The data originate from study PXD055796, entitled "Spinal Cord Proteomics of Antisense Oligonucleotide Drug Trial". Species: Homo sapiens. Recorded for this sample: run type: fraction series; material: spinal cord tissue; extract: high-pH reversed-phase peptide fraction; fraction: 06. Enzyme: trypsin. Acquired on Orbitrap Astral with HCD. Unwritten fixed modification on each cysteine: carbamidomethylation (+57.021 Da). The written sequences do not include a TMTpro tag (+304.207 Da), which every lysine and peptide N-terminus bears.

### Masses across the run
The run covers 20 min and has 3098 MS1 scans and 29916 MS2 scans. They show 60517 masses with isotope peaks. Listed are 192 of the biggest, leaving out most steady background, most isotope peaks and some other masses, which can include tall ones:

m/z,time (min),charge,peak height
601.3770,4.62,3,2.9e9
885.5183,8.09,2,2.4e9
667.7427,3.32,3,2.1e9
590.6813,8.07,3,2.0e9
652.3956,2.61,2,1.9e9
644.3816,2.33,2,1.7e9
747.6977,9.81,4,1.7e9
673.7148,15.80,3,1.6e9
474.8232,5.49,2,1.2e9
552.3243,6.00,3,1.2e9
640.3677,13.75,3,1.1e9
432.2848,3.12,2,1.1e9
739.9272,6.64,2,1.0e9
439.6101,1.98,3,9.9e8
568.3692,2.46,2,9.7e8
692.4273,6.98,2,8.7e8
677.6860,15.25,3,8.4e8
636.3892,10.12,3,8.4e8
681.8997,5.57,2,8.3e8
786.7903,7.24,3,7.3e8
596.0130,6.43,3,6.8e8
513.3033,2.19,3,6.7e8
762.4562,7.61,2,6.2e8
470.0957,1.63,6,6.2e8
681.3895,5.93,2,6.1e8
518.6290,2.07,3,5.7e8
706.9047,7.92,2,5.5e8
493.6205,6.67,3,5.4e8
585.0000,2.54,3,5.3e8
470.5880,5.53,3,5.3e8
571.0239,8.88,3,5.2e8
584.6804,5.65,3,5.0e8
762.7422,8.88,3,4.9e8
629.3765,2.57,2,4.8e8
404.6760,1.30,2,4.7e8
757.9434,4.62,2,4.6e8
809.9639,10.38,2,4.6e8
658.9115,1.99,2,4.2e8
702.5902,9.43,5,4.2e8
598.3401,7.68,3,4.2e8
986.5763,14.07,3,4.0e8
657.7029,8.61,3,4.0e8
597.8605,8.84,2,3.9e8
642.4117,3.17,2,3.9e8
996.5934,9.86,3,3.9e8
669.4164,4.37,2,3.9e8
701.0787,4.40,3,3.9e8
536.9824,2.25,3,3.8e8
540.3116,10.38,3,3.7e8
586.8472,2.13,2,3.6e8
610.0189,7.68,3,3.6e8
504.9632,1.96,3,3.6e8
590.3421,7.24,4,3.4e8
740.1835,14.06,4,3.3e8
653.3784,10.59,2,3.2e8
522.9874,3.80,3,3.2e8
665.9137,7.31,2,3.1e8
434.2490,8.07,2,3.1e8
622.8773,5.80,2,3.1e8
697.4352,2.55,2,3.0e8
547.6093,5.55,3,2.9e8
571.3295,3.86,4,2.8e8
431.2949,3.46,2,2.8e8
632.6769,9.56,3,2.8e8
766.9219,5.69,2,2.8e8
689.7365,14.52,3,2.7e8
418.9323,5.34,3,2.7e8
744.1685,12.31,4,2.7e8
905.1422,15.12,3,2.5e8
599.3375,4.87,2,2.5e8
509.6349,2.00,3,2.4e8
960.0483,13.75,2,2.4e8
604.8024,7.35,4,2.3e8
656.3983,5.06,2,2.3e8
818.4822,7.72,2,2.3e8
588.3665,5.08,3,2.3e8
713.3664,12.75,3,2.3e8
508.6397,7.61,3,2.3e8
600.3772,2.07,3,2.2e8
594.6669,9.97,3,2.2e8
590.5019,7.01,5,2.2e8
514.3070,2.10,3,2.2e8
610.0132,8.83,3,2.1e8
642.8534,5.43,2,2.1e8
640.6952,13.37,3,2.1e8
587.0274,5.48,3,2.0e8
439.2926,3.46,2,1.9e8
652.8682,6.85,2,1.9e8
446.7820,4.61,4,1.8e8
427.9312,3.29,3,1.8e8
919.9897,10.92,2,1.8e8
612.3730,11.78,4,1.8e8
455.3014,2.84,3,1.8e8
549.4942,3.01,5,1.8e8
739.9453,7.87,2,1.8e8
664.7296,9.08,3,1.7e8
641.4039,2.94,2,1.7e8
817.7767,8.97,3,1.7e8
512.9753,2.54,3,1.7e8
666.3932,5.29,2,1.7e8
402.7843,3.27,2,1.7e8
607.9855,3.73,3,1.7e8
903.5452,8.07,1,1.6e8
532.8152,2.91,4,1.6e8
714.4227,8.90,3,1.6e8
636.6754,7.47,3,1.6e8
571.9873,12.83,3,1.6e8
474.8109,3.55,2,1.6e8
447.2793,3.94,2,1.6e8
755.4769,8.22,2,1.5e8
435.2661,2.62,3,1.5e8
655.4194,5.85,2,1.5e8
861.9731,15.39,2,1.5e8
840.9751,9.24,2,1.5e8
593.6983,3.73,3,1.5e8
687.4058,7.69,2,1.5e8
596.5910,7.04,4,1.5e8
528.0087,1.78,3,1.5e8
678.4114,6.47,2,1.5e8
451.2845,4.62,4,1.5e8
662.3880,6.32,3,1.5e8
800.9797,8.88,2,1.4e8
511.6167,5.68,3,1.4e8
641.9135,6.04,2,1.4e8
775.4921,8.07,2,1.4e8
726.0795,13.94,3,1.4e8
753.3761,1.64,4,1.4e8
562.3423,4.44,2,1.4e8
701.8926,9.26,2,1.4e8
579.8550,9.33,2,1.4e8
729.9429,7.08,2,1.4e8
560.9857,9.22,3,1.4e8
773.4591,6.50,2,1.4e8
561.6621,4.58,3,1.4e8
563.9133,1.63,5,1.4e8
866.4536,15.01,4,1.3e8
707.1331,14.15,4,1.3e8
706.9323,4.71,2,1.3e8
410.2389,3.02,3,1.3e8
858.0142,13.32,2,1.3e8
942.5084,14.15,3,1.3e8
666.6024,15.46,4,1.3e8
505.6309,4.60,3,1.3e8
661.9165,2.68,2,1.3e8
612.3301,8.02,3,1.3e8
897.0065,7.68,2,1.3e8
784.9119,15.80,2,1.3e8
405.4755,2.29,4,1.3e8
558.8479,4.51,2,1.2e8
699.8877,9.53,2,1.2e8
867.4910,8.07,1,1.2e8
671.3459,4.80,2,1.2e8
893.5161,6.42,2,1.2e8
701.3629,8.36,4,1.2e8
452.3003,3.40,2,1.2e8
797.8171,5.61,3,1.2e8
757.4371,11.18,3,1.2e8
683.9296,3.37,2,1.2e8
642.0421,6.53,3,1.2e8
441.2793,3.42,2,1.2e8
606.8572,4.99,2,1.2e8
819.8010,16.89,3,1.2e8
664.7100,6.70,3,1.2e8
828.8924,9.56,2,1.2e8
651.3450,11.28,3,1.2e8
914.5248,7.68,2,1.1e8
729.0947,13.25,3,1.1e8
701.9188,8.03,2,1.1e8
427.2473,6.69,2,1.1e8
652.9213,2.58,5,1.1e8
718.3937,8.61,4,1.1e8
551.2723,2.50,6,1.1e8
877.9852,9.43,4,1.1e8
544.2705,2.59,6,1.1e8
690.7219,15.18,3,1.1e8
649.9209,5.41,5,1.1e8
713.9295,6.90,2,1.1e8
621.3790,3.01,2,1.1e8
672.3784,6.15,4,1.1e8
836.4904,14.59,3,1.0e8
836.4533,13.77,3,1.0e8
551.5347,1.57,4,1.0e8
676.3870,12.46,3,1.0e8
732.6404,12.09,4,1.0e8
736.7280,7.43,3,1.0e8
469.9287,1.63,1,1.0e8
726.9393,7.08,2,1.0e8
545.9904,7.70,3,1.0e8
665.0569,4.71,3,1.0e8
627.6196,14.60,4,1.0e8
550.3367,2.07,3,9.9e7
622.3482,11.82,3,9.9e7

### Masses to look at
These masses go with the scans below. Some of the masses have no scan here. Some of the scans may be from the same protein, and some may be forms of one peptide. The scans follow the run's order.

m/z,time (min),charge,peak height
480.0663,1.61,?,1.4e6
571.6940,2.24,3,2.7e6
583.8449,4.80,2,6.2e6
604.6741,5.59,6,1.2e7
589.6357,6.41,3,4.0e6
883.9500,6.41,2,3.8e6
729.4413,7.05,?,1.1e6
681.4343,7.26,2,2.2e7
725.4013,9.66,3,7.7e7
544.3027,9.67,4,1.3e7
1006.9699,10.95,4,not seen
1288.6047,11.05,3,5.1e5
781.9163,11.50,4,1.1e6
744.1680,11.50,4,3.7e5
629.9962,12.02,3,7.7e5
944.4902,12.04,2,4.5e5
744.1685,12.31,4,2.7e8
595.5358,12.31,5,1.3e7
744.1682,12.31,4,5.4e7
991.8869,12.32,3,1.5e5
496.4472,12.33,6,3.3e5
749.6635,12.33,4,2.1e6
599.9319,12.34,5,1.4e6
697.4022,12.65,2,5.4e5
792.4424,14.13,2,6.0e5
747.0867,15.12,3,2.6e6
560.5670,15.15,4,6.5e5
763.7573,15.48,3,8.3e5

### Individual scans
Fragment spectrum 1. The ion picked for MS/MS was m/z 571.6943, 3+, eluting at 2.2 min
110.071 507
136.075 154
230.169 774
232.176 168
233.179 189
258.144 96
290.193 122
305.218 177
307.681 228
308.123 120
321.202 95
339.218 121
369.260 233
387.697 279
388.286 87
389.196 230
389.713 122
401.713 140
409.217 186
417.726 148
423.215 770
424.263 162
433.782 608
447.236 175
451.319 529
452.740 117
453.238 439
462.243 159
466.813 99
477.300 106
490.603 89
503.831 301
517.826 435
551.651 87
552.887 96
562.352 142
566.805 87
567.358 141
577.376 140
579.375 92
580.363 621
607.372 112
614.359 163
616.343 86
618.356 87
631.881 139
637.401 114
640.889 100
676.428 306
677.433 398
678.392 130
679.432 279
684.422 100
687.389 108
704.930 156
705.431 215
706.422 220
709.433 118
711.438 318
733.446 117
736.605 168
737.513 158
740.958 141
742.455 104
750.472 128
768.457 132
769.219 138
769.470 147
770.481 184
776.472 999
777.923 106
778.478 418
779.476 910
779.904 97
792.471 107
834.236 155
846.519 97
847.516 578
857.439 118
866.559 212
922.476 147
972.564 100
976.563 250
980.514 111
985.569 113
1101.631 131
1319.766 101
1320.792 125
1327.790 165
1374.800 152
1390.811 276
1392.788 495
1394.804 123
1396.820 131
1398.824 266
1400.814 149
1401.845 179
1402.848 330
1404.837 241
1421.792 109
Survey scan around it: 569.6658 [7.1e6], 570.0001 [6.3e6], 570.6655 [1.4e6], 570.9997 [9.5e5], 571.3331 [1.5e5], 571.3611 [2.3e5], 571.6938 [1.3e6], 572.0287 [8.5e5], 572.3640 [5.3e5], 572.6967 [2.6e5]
Best hit: KEPAVEK, 99%
Protein: Neurofilament heavy polypeptide (NEFH, P12036)
Peak assignments: y1+ at 451.319 | y2+ at 580.363 | y3+ at 679.432 | y4+ at 750.472 | y5+ at 847.516 | y5++ at 424.263 | y6+ at 976.563 | b1+ at 737.513 | b1++ at 369.260 | b2+ at 866.559 | b2++ at 433.782 | b4++ at 517.826 | b5++ at 567.358 | b6++ at 631.881 | y2-H2O+ at 562.352 | y4-NH3+ at 733.446

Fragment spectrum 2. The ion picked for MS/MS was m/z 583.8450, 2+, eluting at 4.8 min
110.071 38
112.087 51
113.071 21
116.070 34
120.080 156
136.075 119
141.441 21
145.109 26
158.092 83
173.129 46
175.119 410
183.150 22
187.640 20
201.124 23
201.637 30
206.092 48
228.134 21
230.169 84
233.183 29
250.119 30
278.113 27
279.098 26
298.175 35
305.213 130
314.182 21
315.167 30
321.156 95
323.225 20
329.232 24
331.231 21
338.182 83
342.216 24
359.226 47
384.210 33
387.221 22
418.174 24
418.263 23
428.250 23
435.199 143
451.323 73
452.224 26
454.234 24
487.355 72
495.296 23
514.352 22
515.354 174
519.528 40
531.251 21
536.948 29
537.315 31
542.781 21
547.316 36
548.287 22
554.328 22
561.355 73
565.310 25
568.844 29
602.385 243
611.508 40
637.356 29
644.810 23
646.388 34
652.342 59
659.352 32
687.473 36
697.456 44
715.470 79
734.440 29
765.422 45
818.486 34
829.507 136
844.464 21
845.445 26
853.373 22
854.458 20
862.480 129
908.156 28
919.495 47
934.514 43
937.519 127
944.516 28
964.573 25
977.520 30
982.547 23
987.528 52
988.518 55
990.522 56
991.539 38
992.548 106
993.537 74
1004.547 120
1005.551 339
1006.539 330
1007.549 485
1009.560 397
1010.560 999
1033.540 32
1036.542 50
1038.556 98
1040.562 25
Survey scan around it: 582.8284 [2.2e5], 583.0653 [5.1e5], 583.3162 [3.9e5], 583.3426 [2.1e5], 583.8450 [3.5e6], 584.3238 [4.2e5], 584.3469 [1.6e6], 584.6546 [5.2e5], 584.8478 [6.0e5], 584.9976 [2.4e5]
Best hit: PISINYR, 99%
Protein: Fibronectin (FN1, P02751)
Peak assignments: y1+ at 175.119 | y2+ at 338.182 | y3+ at 452.224 | y4+ at 565.310 | y5+ at 652.342 | y6+ at 765.422 | b2+ at 515.354 | b3+ at 602.385 | b4+ at 715.470 | b5+ at 829.507 | y1-NH3+ at 158.092 | y2-NH3+ at 321.156 | y3-NH3+ at 435.199 | y4-NH3+ at 548.287 | b4-H2O+ at 697.456 | a2+ at 487.355 | a4+ at 687.473 | internal SIN at 315.167 | internal ISIN at 428.250 | Imm-R-NH3 at 112.087 | Imm-Y at 136.075 | whole tag at 305.213

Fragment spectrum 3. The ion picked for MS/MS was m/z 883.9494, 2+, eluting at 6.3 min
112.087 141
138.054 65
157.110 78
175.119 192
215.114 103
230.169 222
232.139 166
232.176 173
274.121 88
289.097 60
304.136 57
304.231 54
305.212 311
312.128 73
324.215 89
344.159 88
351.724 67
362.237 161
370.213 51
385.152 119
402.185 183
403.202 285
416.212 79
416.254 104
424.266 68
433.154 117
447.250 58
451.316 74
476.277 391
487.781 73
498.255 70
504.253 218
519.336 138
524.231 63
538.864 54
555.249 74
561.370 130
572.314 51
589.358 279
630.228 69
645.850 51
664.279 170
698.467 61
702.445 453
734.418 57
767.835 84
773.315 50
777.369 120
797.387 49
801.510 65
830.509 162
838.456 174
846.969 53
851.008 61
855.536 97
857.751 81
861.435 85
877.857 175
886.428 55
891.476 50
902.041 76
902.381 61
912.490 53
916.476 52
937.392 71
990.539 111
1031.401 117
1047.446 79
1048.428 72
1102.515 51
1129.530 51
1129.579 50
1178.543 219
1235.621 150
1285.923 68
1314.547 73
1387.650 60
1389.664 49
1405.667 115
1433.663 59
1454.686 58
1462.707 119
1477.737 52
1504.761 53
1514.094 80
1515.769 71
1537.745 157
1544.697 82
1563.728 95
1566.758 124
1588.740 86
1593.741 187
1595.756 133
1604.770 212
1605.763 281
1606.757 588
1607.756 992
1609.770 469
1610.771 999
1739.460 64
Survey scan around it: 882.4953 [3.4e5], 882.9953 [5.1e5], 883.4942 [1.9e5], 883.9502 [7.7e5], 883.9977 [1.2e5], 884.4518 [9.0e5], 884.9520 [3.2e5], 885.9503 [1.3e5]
Best hit: GNLLQCICTGNGR, 99%
Protein: Fibronectin (FN1, P02751)
Peak assignments: y1+ at 175.119 | y2+ at 232.139 | y4+ at 403.202 | y5+ at 504.253 | y6+ at 664.279 | y7+ at 777.369 | y8+ at 937.392 | y10+ at 1178.543 | y12+ at 1405.667 | b1+ at 362.237 | b2+ at 476.277 | b3+ at 589.358 | b4+ at 702.445 | b5+ at 830.509 | b6+ at 990.539 | y1-H2O+ at 157.110 | y2-NH3+ at 215.114 | y9-H2O+ at 1047.446 | y9-NH3+ at 1048.428 | y9-H2O++ at 524.231 | y12-H2O+ at 1387.650 | a3+ at 561.370 | Imm-R-NH3 at 112.087 | whole tag at 305.212

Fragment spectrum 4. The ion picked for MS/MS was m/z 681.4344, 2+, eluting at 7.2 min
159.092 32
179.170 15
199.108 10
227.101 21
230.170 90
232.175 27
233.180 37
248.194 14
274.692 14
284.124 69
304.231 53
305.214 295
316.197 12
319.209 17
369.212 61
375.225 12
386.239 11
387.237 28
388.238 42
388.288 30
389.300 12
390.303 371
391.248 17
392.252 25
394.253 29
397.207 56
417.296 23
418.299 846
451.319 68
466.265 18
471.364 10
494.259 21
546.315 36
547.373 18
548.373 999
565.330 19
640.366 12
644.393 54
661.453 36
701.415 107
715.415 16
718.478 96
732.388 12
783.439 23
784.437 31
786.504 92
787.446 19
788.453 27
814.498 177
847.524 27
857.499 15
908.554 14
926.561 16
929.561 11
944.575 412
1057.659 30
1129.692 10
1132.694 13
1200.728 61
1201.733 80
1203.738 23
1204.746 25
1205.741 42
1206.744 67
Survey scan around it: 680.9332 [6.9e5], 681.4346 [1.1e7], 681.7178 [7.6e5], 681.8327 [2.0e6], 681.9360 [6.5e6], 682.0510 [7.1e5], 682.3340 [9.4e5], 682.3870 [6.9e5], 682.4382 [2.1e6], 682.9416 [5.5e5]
Best hit: LPEGLPK, 99%
Protein: Neurofilament heavy polypeptide (NEFH, P12036)
Peak assignments: y1+ at 451.319 | y2+ at 548.373 | y3+ at 661.453 | y4+ at 718.478 | y5+ at 847.524 | y6+ at 944.575 | b1+ at 418.299 | b3+ at 644.393 | b4+ at 701.415 | b5+ at 814.498 | y6-H2O+ at 926.561 | a1+ at 390.303 | a5+ at 786.504 | internal PE-CO at 199.108 | internal PE at 227.101 | internal PEG at 284.124 | internal PEGL at 397.207 | internal PEGLP at 494.259 | whole tag at 305.214

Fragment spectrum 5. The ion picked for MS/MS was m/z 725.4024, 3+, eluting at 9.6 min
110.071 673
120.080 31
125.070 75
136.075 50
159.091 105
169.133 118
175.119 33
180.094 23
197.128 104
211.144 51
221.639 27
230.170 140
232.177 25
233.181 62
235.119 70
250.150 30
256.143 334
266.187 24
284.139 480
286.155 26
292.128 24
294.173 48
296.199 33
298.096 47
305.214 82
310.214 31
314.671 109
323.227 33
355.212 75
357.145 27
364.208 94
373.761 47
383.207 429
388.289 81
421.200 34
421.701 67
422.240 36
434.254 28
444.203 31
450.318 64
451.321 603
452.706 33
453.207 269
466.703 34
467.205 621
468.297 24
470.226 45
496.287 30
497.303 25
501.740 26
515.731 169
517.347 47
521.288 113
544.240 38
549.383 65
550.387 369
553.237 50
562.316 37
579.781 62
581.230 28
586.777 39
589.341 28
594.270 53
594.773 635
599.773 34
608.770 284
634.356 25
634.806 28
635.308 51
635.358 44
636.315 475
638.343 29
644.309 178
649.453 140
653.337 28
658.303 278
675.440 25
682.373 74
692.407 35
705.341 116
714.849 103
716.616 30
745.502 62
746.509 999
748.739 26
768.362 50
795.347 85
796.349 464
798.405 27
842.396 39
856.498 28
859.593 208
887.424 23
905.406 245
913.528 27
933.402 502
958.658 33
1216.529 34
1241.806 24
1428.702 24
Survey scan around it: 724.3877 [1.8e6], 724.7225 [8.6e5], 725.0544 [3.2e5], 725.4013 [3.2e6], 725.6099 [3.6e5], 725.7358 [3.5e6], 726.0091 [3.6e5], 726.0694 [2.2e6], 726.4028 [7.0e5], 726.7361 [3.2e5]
Best hit: TDDCHPWVLPVVK, 99%
Protein: Aspartate aminotransferase, cytoplasmic (GOT1, P17174)
Peak assignments: y1+ at 451.321 | y2+ at 550.387 | y3+ at 649.453 | y4+ at 746.509 | y4++ at 373.761 | y5+ at 859.593 | y6+ at 958.658 | y8+ at 1241.806 | b2+ at 521.288 | b3+ at 636.315 | b4+ at 796.349 | b5+ at 933.402 | b5++ at 467.205 | b6++ at 515.731 | b7+ at 1216.529 | b7++ at 608.770 | b8++ at 658.303 | b9+ at 1428.702 | b9++ at 714.849 | b7-H2O++ at 599.773 | a5+ at 905.406 | internal PV-CO at 169.133 | internal PV at 197.128 | internal LP at 211.144 | internal HP at 235.119 | internal PW-CO at 256.143 | internal PW at 284.139 | internal WV at 286.155 | internal PVV at 296.199 | internal CH at 298.096 | internal VLP at 310.214 | internal PWV at 383.207 | internal HPW at 421.200 | internal PWVL at 496.287 | internal CHPW at 581.230 | internal PWVLPV at 692.407 | Imm-H at 110.071 | Imm-W at 159.091 | whole tag at 305.214

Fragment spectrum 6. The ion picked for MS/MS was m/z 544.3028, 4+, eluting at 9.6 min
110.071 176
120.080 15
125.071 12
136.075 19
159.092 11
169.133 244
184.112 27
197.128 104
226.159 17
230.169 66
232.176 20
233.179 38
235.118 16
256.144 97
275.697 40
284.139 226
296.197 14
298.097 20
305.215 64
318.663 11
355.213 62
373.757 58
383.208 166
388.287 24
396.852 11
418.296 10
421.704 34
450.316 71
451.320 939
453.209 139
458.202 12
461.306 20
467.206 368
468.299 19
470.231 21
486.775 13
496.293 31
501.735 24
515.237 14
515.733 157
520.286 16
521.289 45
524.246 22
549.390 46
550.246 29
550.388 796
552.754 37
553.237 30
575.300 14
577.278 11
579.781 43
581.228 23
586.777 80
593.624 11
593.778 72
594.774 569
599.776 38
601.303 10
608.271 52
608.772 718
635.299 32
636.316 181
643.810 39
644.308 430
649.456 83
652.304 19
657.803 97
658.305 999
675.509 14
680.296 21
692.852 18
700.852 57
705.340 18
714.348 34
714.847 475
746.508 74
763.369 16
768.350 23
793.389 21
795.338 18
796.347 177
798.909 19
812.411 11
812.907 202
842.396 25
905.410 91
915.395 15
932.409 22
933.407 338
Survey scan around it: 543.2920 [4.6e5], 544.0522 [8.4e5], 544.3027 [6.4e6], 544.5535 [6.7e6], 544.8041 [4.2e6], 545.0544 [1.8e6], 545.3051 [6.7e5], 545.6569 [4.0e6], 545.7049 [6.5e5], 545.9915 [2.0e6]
Same neutral mass as scan 5, at another charge and at about the same time. Recurring here: that scan's b7++, b8++, b9++, y1+, y2+, y3+, y4+ and y4++.
Best hit: TDDCHPWVLPVVK, 99%
Protein: Aspartate aminotransferase, cytoplasmic (GOT1, P17174)
Peak assignments: y1+ at 451.320 | y2+ at 550.388 | y2++ at 275.697 | y3+ at 649.456 | y4+ at 746.508 | y4++ at 373.757 | b2+ at 521.289 | b3+ at 636.316 | b4+ at 796.347 | b5+ at 933.407 | b5++ at 467.206 | b6++ at 515.733 | b7++ at 608.772 | b8++ at 658.305 | b9++ at 714.847 | b10++ at 763.369 | b11++ at 812.907 | b5-H2O+ at 915.395 | b5-H2O++ at 458.202 | a4+ at 768.350 | a5+ at 905.410 | internal PV-CO at 169.133 | internal PV at 197.128 | internal HP at 235.118 | internal PW-CO at 256.144 | internal PW at 284.139 | internal PVV at 296.197 | internal CH at 298.097 | internal PWV at 383.208 | internal PWVL at 496.293 | internal CHPW at 581.228 | Imm-H at 110.071 | Imm-W at 159.092 | whole tag at 305.215

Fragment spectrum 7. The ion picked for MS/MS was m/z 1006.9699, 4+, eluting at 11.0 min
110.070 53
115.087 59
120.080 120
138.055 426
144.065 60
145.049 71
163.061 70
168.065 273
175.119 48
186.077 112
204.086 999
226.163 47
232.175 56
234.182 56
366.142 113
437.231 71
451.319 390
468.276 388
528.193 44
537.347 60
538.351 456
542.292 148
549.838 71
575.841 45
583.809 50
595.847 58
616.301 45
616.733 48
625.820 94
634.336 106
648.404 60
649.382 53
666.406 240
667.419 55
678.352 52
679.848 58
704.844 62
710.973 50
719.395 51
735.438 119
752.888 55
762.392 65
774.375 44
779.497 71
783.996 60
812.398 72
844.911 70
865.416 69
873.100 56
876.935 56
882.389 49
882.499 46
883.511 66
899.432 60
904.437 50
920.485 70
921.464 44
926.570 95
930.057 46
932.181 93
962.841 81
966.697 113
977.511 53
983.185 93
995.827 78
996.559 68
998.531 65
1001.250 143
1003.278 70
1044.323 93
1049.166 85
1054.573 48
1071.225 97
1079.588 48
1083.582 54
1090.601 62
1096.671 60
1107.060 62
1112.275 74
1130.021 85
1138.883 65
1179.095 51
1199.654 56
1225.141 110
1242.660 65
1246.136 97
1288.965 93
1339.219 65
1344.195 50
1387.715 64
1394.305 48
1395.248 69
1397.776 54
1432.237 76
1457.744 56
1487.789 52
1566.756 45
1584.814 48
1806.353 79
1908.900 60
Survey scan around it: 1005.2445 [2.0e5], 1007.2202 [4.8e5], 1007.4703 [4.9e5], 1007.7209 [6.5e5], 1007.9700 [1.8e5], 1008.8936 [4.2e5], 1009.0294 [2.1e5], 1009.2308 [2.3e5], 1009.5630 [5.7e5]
Best hit: YPGIFN(HexNAc2Hex7)STTSDAFLQSK, 90%
Protein: 2-hydroxyacylsphingosine 1-beta-galactosyltransferase (UGT8, Q16880)
Peak assignments: y1+ at 451.319 | y1++ at 226.163 | y2+ at 538.351 | y3+ at 666.406 | y4+ at 779.497 | y5+ at 926.570 | y8+ at 1199.654 | b1+ at 468.276 | b4+ at 735.438 | b5+ at 882.499 | b6+ at 996.559 | b7+ at 1083.582 | y3-H2O+ at 648.404 | y3-NH3+ at 649.382 | y12-H2O+ at 1584.814 | HexNAc fragment oxonium at 138.055 | HexNAc fragment oxonium at 144.065 | HexNAc-2H2O oxonium at 168.065 | HexNAc-H2O oxonium at 186.077 | HexNAc oxonium at 204.086 | HexHexNAc oxonium at 366.142 | Hex2HexNAc oxonium at 528.193 | Y5++++ at 844.911 | Y0++ at 1242.660 | Y1++ at 1344.195 | Imm-F at 120.080

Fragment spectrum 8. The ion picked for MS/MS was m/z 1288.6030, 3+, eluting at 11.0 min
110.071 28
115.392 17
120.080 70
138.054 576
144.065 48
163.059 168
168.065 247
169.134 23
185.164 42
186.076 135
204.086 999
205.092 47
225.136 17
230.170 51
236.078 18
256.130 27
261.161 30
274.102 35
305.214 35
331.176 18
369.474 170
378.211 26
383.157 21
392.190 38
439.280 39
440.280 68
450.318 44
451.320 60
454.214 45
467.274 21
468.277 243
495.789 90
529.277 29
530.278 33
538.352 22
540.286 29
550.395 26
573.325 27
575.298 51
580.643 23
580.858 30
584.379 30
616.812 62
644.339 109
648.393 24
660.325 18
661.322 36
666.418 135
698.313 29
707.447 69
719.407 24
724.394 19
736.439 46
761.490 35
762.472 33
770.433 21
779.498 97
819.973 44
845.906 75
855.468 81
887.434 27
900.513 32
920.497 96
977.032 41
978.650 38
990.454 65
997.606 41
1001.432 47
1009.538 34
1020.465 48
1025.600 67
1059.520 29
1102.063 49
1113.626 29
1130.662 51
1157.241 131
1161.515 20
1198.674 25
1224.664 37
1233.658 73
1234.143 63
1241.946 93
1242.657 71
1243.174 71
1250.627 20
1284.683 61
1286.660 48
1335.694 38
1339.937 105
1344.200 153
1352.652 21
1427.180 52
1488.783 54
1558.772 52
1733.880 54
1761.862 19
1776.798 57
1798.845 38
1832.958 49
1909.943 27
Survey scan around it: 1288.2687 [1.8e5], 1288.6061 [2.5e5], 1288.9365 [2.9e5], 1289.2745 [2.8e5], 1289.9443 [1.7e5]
Best hit: YPGIFN(HexNAc2Hex6)STTSDAFLQSK selected as M+1, 90%
Protein: 2-hydroxyacylsphingosine 1-beta-galactosyltransferase (UGT8, Q16880)
Peak assignments: y1+ at 451.320 | y2+ at 538.352 | y3+ at 666.418 | y4+ at 779.498 | y6+ at 997.606 | y11+ at 1488.783 | b1+ at 468.277 | b12+ at 1558.772 | y3-H2O+ at 648.393 | y4-H2O+ at 761.490 | y4-NH3+ at 762.472 | a1+ at 440.280 | HexNAc fragment oxonium at 138.054 | HexNAc fragment oxonium at 144.065 | HexNAc-2H2O oxonium at 168.065 | HexNAc-H2O oxonium at 186.076 | HexNAc oxonium at 204.086 | Y0++ at 1242.657 | Y1++ at 1344.200 | internal IF at 261.161 | internal SDA at 274.102 | internal PGIFN at 529.277 | Imm-F at 120.080 | whole tag at 305.214 | internal PGIFN 13C at 530.278

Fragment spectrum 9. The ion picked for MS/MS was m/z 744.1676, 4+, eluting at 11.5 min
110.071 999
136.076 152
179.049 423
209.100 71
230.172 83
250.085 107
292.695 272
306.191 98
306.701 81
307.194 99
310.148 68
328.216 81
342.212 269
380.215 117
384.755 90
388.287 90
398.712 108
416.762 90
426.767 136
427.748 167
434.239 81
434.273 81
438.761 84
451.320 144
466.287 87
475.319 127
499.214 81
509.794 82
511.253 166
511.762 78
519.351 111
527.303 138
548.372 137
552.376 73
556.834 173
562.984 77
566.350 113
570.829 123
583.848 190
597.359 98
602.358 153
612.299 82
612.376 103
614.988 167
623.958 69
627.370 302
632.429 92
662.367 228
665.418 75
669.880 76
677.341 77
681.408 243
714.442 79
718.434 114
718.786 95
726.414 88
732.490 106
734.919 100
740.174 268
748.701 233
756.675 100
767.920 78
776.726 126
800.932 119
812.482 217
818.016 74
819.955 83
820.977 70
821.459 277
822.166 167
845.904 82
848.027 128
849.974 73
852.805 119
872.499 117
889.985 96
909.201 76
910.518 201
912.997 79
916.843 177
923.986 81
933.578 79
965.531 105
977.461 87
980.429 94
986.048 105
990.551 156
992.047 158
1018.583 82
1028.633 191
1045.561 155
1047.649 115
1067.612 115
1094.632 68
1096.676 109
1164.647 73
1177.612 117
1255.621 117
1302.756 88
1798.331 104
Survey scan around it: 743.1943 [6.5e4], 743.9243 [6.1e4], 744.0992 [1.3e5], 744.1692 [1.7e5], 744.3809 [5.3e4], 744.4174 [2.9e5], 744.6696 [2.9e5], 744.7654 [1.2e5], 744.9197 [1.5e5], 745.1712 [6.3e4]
Best hit: LTLYDIAHTPGVAADLSHIETK, 99%
Protein: Malate dehydrogenase, mitochondrial (MDH2, P40926)
Peak assignments: y1+ at 451.320 | y2+ at 552.376 | y3+ at 681.408 | y5++ at 466.287 | y6+ at 1018.583 | y6++ at 509.794 | y13++ at 821.459 | y21+++ at 852.805 | b2+ at 519.351 | b3+ at 632.429 | b5+ at 910.518 | b7+ at 1094.632 | b11-H2O++ at 734.919 | b13-H2O++ at 819.955 | b15-H2O++ at 912.997 | internal AHT at 310.148 | internal PGVAAD at 511.253 | Imm-H at 110.071 | Imm-Y at 136.076

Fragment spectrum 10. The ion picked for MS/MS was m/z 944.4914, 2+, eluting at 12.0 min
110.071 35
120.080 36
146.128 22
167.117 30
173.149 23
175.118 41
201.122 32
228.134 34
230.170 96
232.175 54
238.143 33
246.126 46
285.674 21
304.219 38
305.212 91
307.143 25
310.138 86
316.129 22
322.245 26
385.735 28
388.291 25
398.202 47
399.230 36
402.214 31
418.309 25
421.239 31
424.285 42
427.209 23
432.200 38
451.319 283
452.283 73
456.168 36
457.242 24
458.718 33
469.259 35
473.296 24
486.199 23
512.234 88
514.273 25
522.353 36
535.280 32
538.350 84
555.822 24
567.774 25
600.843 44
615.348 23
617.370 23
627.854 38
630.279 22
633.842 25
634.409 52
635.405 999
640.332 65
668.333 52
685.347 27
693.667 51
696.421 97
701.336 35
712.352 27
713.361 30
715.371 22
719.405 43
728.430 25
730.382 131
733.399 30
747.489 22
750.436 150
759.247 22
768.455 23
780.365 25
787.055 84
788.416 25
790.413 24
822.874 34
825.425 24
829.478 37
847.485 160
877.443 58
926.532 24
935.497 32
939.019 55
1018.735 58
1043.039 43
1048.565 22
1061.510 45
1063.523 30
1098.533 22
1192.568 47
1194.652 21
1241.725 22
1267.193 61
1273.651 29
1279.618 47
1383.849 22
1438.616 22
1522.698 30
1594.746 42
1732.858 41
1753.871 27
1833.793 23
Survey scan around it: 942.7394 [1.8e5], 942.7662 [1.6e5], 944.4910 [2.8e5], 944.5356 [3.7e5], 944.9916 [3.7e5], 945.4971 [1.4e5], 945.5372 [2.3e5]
Best hit: FYDFWESSAK, 99%
Protein: Serine/threonine-protein kinase WNK2 (WNK2, Q9Y3S1)
Peak assignments: y1+ at 451.319 | y2+ at 522.353 | y4+ at 696.421 | y8+ at 1273.651 | b1+ at 452.283 | b2+ at 615.348 | b3+ at 730.382 | b4+ at 877.443 | b5+ at 1063.523 | b6+ at 1192.568 | a1+ at 424.285 | prec-H2O++ at 935.497 | Imm-F at 120.080 | whole tag at 305.212

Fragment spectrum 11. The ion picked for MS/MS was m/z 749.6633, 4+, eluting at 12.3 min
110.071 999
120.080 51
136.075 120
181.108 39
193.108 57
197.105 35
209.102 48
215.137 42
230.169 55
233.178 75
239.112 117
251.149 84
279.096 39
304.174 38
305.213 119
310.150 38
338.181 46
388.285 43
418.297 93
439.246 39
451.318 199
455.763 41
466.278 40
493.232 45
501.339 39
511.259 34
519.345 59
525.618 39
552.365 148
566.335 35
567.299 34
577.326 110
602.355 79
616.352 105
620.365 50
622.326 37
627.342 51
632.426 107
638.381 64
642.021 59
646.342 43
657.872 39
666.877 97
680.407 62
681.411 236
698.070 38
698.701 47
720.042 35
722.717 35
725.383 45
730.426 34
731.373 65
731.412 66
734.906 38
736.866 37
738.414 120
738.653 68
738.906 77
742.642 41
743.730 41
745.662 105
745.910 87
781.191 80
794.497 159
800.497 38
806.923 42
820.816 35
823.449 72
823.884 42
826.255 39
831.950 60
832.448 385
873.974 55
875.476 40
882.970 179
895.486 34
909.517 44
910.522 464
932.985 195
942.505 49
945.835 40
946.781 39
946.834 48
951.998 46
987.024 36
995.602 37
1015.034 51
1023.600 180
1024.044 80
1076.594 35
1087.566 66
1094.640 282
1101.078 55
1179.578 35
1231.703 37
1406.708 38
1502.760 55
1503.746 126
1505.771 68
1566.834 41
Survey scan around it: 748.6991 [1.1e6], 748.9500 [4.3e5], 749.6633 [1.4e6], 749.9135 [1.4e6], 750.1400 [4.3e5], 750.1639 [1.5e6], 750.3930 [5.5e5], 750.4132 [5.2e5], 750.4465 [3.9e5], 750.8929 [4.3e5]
Compared with scan 9, this peptide measures about 21.98 Da heavier. The peaks in common include that scan's b2+, b3+, b5+, b7+, y1+, y2+, y3+ and y5++. Moved by the same mass, divided by the ion's charge: scan 9's y13++ to 832.448.
Best hit: LTLYDIAHTPGVAADLSHIETK + a sodium ion in place of a proton (+21.982 Da) (site open), 90%
Protein: Malate dehydrogenase, mitochondrial (MDH2, P40926)
Peak assignments: y1+ at 451.318 | y2+ at 552.365 | y3+ at 681.411 | y4+ at 794.497 | y5++ at 466.278 | y7++ at 566.335 | y12+ at 1566.834 | y13++ at 832.448 | y14++ at 882.970 | y16++ at 987.024 | y18++ at 1101.078 | b1+ at 418.297 | b2+ at 519.345 | b3+ at 632.426 | b5+ at 910.522 | b6+ at 1023.600 | b7+ at 1094.640 | b8+ at 1231.703 | b8++ at 616.352 | b9++ at 666.877 | b15++ at 932.985 | y13-H2O++ at 823.449 | y14-H2O++ at 873.974 | y15-H2O++ at 942.505 | b2-H2O+ at 501.339 | b9-H2O++ at 657.872 | b11-H2O++ at 734.906 | b17-H2O++ at 1024.044 | a6+ at 995.602 | internal AH-CO at 181.108 | internal AH at 209.102 | internal TL at 215.137 | internal HT at 239.112 | internal HI at 251.149 | internal YD at 279.096 | internal AHT at 310.150 | internal LSH at 338.181 | Imm-H at 110.071 | Imm-Y at 136.075 | whole tag at 305.213

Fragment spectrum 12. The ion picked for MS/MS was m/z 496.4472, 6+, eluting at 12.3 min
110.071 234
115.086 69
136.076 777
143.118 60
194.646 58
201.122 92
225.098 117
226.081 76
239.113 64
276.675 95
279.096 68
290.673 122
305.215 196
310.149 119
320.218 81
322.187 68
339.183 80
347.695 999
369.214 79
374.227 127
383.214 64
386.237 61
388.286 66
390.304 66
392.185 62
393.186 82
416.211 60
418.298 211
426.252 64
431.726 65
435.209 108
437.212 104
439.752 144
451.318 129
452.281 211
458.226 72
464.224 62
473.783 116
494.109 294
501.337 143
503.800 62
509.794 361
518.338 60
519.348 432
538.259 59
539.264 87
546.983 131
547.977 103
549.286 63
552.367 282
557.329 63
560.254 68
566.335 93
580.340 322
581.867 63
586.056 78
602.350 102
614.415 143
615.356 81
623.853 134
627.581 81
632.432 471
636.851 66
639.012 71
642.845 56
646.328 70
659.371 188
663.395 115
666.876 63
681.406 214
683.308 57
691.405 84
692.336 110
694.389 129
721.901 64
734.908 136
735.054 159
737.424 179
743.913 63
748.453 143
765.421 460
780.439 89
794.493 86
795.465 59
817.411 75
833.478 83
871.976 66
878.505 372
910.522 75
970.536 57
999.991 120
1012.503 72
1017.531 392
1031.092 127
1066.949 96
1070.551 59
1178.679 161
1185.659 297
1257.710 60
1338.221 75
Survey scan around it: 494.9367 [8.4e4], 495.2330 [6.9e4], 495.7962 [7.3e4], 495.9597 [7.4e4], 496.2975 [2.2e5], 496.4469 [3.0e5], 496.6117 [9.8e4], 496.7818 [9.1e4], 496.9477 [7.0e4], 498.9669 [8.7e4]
The same neutral mass as scan 9, at another charge. Recurring here: scan 9's b2+, b3+, b5+, y1+, y2+, y3+ and y6++.
Best hit: LTLYDIAHTPGVAADLSHIETK, 99%
Protein: Malate dehydrogenase, mitochondrial (MDH2, P40926)
Peak assignments: y1+ at 451.318 | y2+ at 552.367 | y3+ at 681.406 | y4+ at 794.493 | y6++ at 509.794 | y7++ at 566.335 | y8++ at 623.853 | y9++ at 659.371 | y13+++ at 547.977 | y14++ at 871.976 | b1+ at 418.298 | b2+ at 519.348 | b3+ at 632.432 | b5+ at 910.522 | b9++ at 666.876 | b11++ at 743.913 | y3-H2O+ at 663.395 | y7-H2O++ at 557.329 | b2-H2O+ at 501.337 | b3-H2O+ at 614.415 | b11-H2O++ at 734.908 | a1+ at 390.304 | internal AHT at 310.149 | internal IAH at 322.187 | internal HTPG at 393.186 | internal DIAH at 437.212 | Imm-H at 110.071 | Imm-Y at 136.076 | whole tag at 305.215

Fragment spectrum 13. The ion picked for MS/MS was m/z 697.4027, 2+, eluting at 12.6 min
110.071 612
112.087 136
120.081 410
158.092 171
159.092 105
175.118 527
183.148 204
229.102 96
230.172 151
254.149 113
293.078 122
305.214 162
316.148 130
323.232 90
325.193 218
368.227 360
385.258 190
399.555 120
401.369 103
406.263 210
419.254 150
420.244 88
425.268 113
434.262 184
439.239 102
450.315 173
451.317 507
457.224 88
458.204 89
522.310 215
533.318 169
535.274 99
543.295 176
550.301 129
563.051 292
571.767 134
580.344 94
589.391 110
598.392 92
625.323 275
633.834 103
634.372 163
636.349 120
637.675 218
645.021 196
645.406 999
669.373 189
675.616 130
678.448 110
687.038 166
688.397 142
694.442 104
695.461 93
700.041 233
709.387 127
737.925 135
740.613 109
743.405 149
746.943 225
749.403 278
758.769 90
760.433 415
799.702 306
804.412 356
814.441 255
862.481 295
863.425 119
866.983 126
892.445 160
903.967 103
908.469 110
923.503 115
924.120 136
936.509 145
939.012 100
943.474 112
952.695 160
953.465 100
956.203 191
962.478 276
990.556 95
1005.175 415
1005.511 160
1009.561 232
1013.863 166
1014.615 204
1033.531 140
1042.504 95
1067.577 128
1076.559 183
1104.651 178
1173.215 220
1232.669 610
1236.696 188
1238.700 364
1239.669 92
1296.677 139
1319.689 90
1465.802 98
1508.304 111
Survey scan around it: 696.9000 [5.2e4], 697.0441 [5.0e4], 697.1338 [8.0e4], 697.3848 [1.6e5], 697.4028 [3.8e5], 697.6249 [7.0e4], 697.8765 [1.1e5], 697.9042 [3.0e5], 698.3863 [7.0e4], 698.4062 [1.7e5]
Best hit: TLDDLFPLR, 99%
Protein: 5'-3' exoribonuclease 1 (XRN1, Q8IZH2)
Peak assignments: y1+ at 175.118 | y3+ at 385.258 | y5+ at 645.406 | y6+ at 760.433 | b1+ at 406.263 | b3+ at 634.372 | b4+ at 749.403 | b5+ at 862.481 | y1-NH3+ at 158.092 | y3-NH3+ at 368.227 | y6-NH3+ at 743.405 | prec-H2O++ at 688.397 | Imm-R-NH3 at 112.087 | Imm-F at 120.081 | whole tag at 305.214

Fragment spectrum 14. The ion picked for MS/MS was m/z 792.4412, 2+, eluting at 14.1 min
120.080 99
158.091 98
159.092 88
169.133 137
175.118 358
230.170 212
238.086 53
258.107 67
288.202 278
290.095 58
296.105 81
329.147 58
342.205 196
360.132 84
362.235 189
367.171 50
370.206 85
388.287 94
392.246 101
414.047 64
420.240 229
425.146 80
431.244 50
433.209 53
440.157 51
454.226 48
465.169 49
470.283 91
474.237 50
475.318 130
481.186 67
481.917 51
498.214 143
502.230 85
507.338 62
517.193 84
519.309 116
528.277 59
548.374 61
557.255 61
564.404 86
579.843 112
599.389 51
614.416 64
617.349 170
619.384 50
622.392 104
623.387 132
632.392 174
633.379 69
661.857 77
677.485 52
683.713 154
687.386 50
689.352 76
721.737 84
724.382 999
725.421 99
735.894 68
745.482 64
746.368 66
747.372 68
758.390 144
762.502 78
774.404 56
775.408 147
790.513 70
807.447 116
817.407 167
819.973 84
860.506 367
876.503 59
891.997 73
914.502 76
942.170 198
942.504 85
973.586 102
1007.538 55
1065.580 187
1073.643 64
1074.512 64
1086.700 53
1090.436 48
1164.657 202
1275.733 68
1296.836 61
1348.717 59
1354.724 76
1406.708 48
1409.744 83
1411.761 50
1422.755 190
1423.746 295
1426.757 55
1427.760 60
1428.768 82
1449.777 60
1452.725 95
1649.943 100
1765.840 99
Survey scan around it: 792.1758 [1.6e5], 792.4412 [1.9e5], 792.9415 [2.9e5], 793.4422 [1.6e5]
Best hit: DVIIDLLCYR, 99%
Protein: 2-oxoadipate dehydrogenase complex component E1 (DHTKD1, Q96HY7)
Peak assignments: y1+ at 175.118 | y3+ at 498.214 | y5+ at 724.382 | y8+ at 1065.580 | y9+ at 1164.657 | b1+ at 420.240 | b2+ at 519.309 | b3+ at 632.392 | b4+ at 745.482 | b5+ at 860.506 | b6+ at 973.586 | b9+ at 1409.744 | y1-NH3+ at 158.091 | y3-NH3+ at 481.186 | a1+ at 392.246 | internal IID at 342.205 | internal DLLC at 502.230

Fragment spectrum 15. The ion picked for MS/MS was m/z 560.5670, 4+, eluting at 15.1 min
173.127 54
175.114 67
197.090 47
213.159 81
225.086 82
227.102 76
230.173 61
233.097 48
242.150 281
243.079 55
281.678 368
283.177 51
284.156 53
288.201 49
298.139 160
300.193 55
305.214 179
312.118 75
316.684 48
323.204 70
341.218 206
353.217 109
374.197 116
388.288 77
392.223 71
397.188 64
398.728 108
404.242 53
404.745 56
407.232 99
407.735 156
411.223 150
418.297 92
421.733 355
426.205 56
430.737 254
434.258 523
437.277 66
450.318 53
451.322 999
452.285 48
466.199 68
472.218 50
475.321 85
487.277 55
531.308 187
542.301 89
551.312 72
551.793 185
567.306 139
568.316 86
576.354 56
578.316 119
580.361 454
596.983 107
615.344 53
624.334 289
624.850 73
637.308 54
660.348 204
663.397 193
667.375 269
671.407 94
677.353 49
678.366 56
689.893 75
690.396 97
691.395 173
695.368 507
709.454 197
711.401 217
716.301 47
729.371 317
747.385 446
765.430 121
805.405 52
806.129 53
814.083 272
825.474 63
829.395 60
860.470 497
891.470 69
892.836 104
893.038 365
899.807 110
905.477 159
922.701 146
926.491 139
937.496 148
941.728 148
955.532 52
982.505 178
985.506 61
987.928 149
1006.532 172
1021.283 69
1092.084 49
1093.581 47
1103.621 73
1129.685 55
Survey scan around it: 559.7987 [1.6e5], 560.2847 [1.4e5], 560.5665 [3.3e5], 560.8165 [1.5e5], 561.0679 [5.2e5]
Best hit: EPESILQVLSQMEK, 99%
Protein: Aspartate aminotransferase, cytoplasmic (GOT1, P17174)
Peak assignments: y1+ at 451.322 | y2+ at 580.361 | y3+ at 711.401 | y5+ at 926.491 | y9++ at 690.396 | b1+ at 434.258 | b2+ at 531.308 | b3+ at 660.348 | b4+ at 747.385 | b5+ at 860.470 | y2-H2O++ at 281.678 | y4-H2O++ at 411.223 | y8-H2O++ at 624.850 | b4-H2O+ at 729.371 | b6-H2O+ at 955.532 | internal VLS at 300.193 | internal LQV at 341.218 | whole tag at 305.214

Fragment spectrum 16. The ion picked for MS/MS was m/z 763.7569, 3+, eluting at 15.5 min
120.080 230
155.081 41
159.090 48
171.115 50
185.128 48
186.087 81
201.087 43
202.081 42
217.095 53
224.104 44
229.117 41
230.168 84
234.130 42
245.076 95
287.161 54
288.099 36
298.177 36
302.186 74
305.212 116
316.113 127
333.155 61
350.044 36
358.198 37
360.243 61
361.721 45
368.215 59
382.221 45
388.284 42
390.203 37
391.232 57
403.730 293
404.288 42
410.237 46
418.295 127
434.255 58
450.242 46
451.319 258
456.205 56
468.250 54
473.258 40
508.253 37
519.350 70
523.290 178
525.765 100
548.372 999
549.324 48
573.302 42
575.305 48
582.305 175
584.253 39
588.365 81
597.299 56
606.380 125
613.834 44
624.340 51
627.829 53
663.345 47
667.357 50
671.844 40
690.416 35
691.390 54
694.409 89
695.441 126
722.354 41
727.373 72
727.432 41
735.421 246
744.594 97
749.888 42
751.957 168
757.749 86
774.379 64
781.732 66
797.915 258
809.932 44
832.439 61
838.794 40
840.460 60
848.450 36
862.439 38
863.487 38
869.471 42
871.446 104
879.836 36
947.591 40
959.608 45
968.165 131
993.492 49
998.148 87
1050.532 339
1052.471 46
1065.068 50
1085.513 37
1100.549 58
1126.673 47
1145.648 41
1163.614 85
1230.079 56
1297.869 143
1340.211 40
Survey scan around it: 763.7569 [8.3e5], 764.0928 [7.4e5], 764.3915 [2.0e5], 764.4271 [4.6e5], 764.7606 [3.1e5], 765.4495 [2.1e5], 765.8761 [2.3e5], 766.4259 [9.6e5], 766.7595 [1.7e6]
Best hit: ITSEAEDLVANFFPK, 99%
Protein: Proteasome activator complex subunit 3 (PSME3, P61289)
Peak assignments: y1+ at 451.319 | y2+ at 548.372 | y3+ at 695.441 | y7+ at 1126.673 | b1+ at 418.295 | b2+ at 519.350 | b3+ at 606.380 | b4+ at 735.421 | b7+ at 1050.532 | b8+ at 1163.614 | b3-H2O+ at 588.365 | prec-H2O+++ at 757.749 | internal AED at 316.113 | internal ANF at 333.155 | Imm-F at 120.080 | whole tag at 305.212

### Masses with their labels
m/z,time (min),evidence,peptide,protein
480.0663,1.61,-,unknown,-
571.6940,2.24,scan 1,KEPAVEK,NEFH
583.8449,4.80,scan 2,PISINYR,FN1
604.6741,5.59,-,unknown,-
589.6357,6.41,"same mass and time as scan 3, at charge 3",GNLLQCICTGNGR,FN1
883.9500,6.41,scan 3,GNLLQCICTGNGR,FN1
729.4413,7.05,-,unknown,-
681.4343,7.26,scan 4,LPEGLPK,NEFH
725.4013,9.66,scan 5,TDDCHPWVLPVVK,GOT1
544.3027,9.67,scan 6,TDDCHPWVLPVVK,GOT1
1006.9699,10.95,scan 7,YPGIFN(HexNAc2Hex7)STTSDAFLQSK,UGT8
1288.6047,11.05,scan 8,YPGIFN(HexNAc2Hex6)STTSDAFLQSK selected as M+1,UGT8
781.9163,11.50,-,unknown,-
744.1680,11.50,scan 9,LTLYDIAHTPGVAADLSHIETK,MDH2
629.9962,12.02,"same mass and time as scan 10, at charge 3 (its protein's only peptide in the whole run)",FYDFWESSAK,WNK2 (rests on one peptide)
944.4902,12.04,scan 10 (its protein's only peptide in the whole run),FYDFWESSAK,WNK2 (rests on one peptide)
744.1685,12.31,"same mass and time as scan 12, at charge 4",LTLYDIAHTPGVAADLSHIETK,MDH2
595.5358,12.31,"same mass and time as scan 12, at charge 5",LTLYDIAHTPGVAADLSHIETK,MDH2
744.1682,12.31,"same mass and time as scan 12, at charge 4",LTLYDIAHTPGVAADLSHIETK,MDH2
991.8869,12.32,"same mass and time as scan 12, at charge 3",LTLYDIAHTPGVAADLSHIETK,MDH2
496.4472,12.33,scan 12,LTLYDIAHTPGVAADLSHIETK,MDH2
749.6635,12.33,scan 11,"LTLYDIAHTPGVAADLSHIETK plus a sodium ion in place of a proton (+21.982 Da), site not determined",MDH2
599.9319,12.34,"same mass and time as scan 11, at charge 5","LTLYDIAHTPGVAADLSHIETK and a sodium ion in place of a proton (+21.982 Da), position not fixed by the fragments",MDH2
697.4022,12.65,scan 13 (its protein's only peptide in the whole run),TLDDLFPLR,XRN1 (rests on one peptide)
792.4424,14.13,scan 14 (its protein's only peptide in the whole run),DVIIDLLCYR,DHTKD1 (rests on one peptide)
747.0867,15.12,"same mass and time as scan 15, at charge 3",EPESILQVLSQMEK,GOT1
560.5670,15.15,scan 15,EPESILQVLSQMEK,GOT1
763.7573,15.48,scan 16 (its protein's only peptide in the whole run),ITSEAEDLVANFFPK,PSME3 (rests on one peptide)

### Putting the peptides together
- Scans 1 and 4: 2 peptides of Neurofilament heavy polypeptide (NEFH, P12036). These scans cover residues 422-428 and 878-884 of its 1020 residues.
- Scans 2 and 3: 2 peptides of Fibronectin (FN1, P02751). These scans cover residues 253-265 and 1624-1630 of its 2477 residues.
- Scans 5, 6 and 15: 2 peptides of Aspartate aminotransferase, cytoplasmic (GOT1, P17174). These scans cover residues 43-55 and 277-290 of its 413 residues.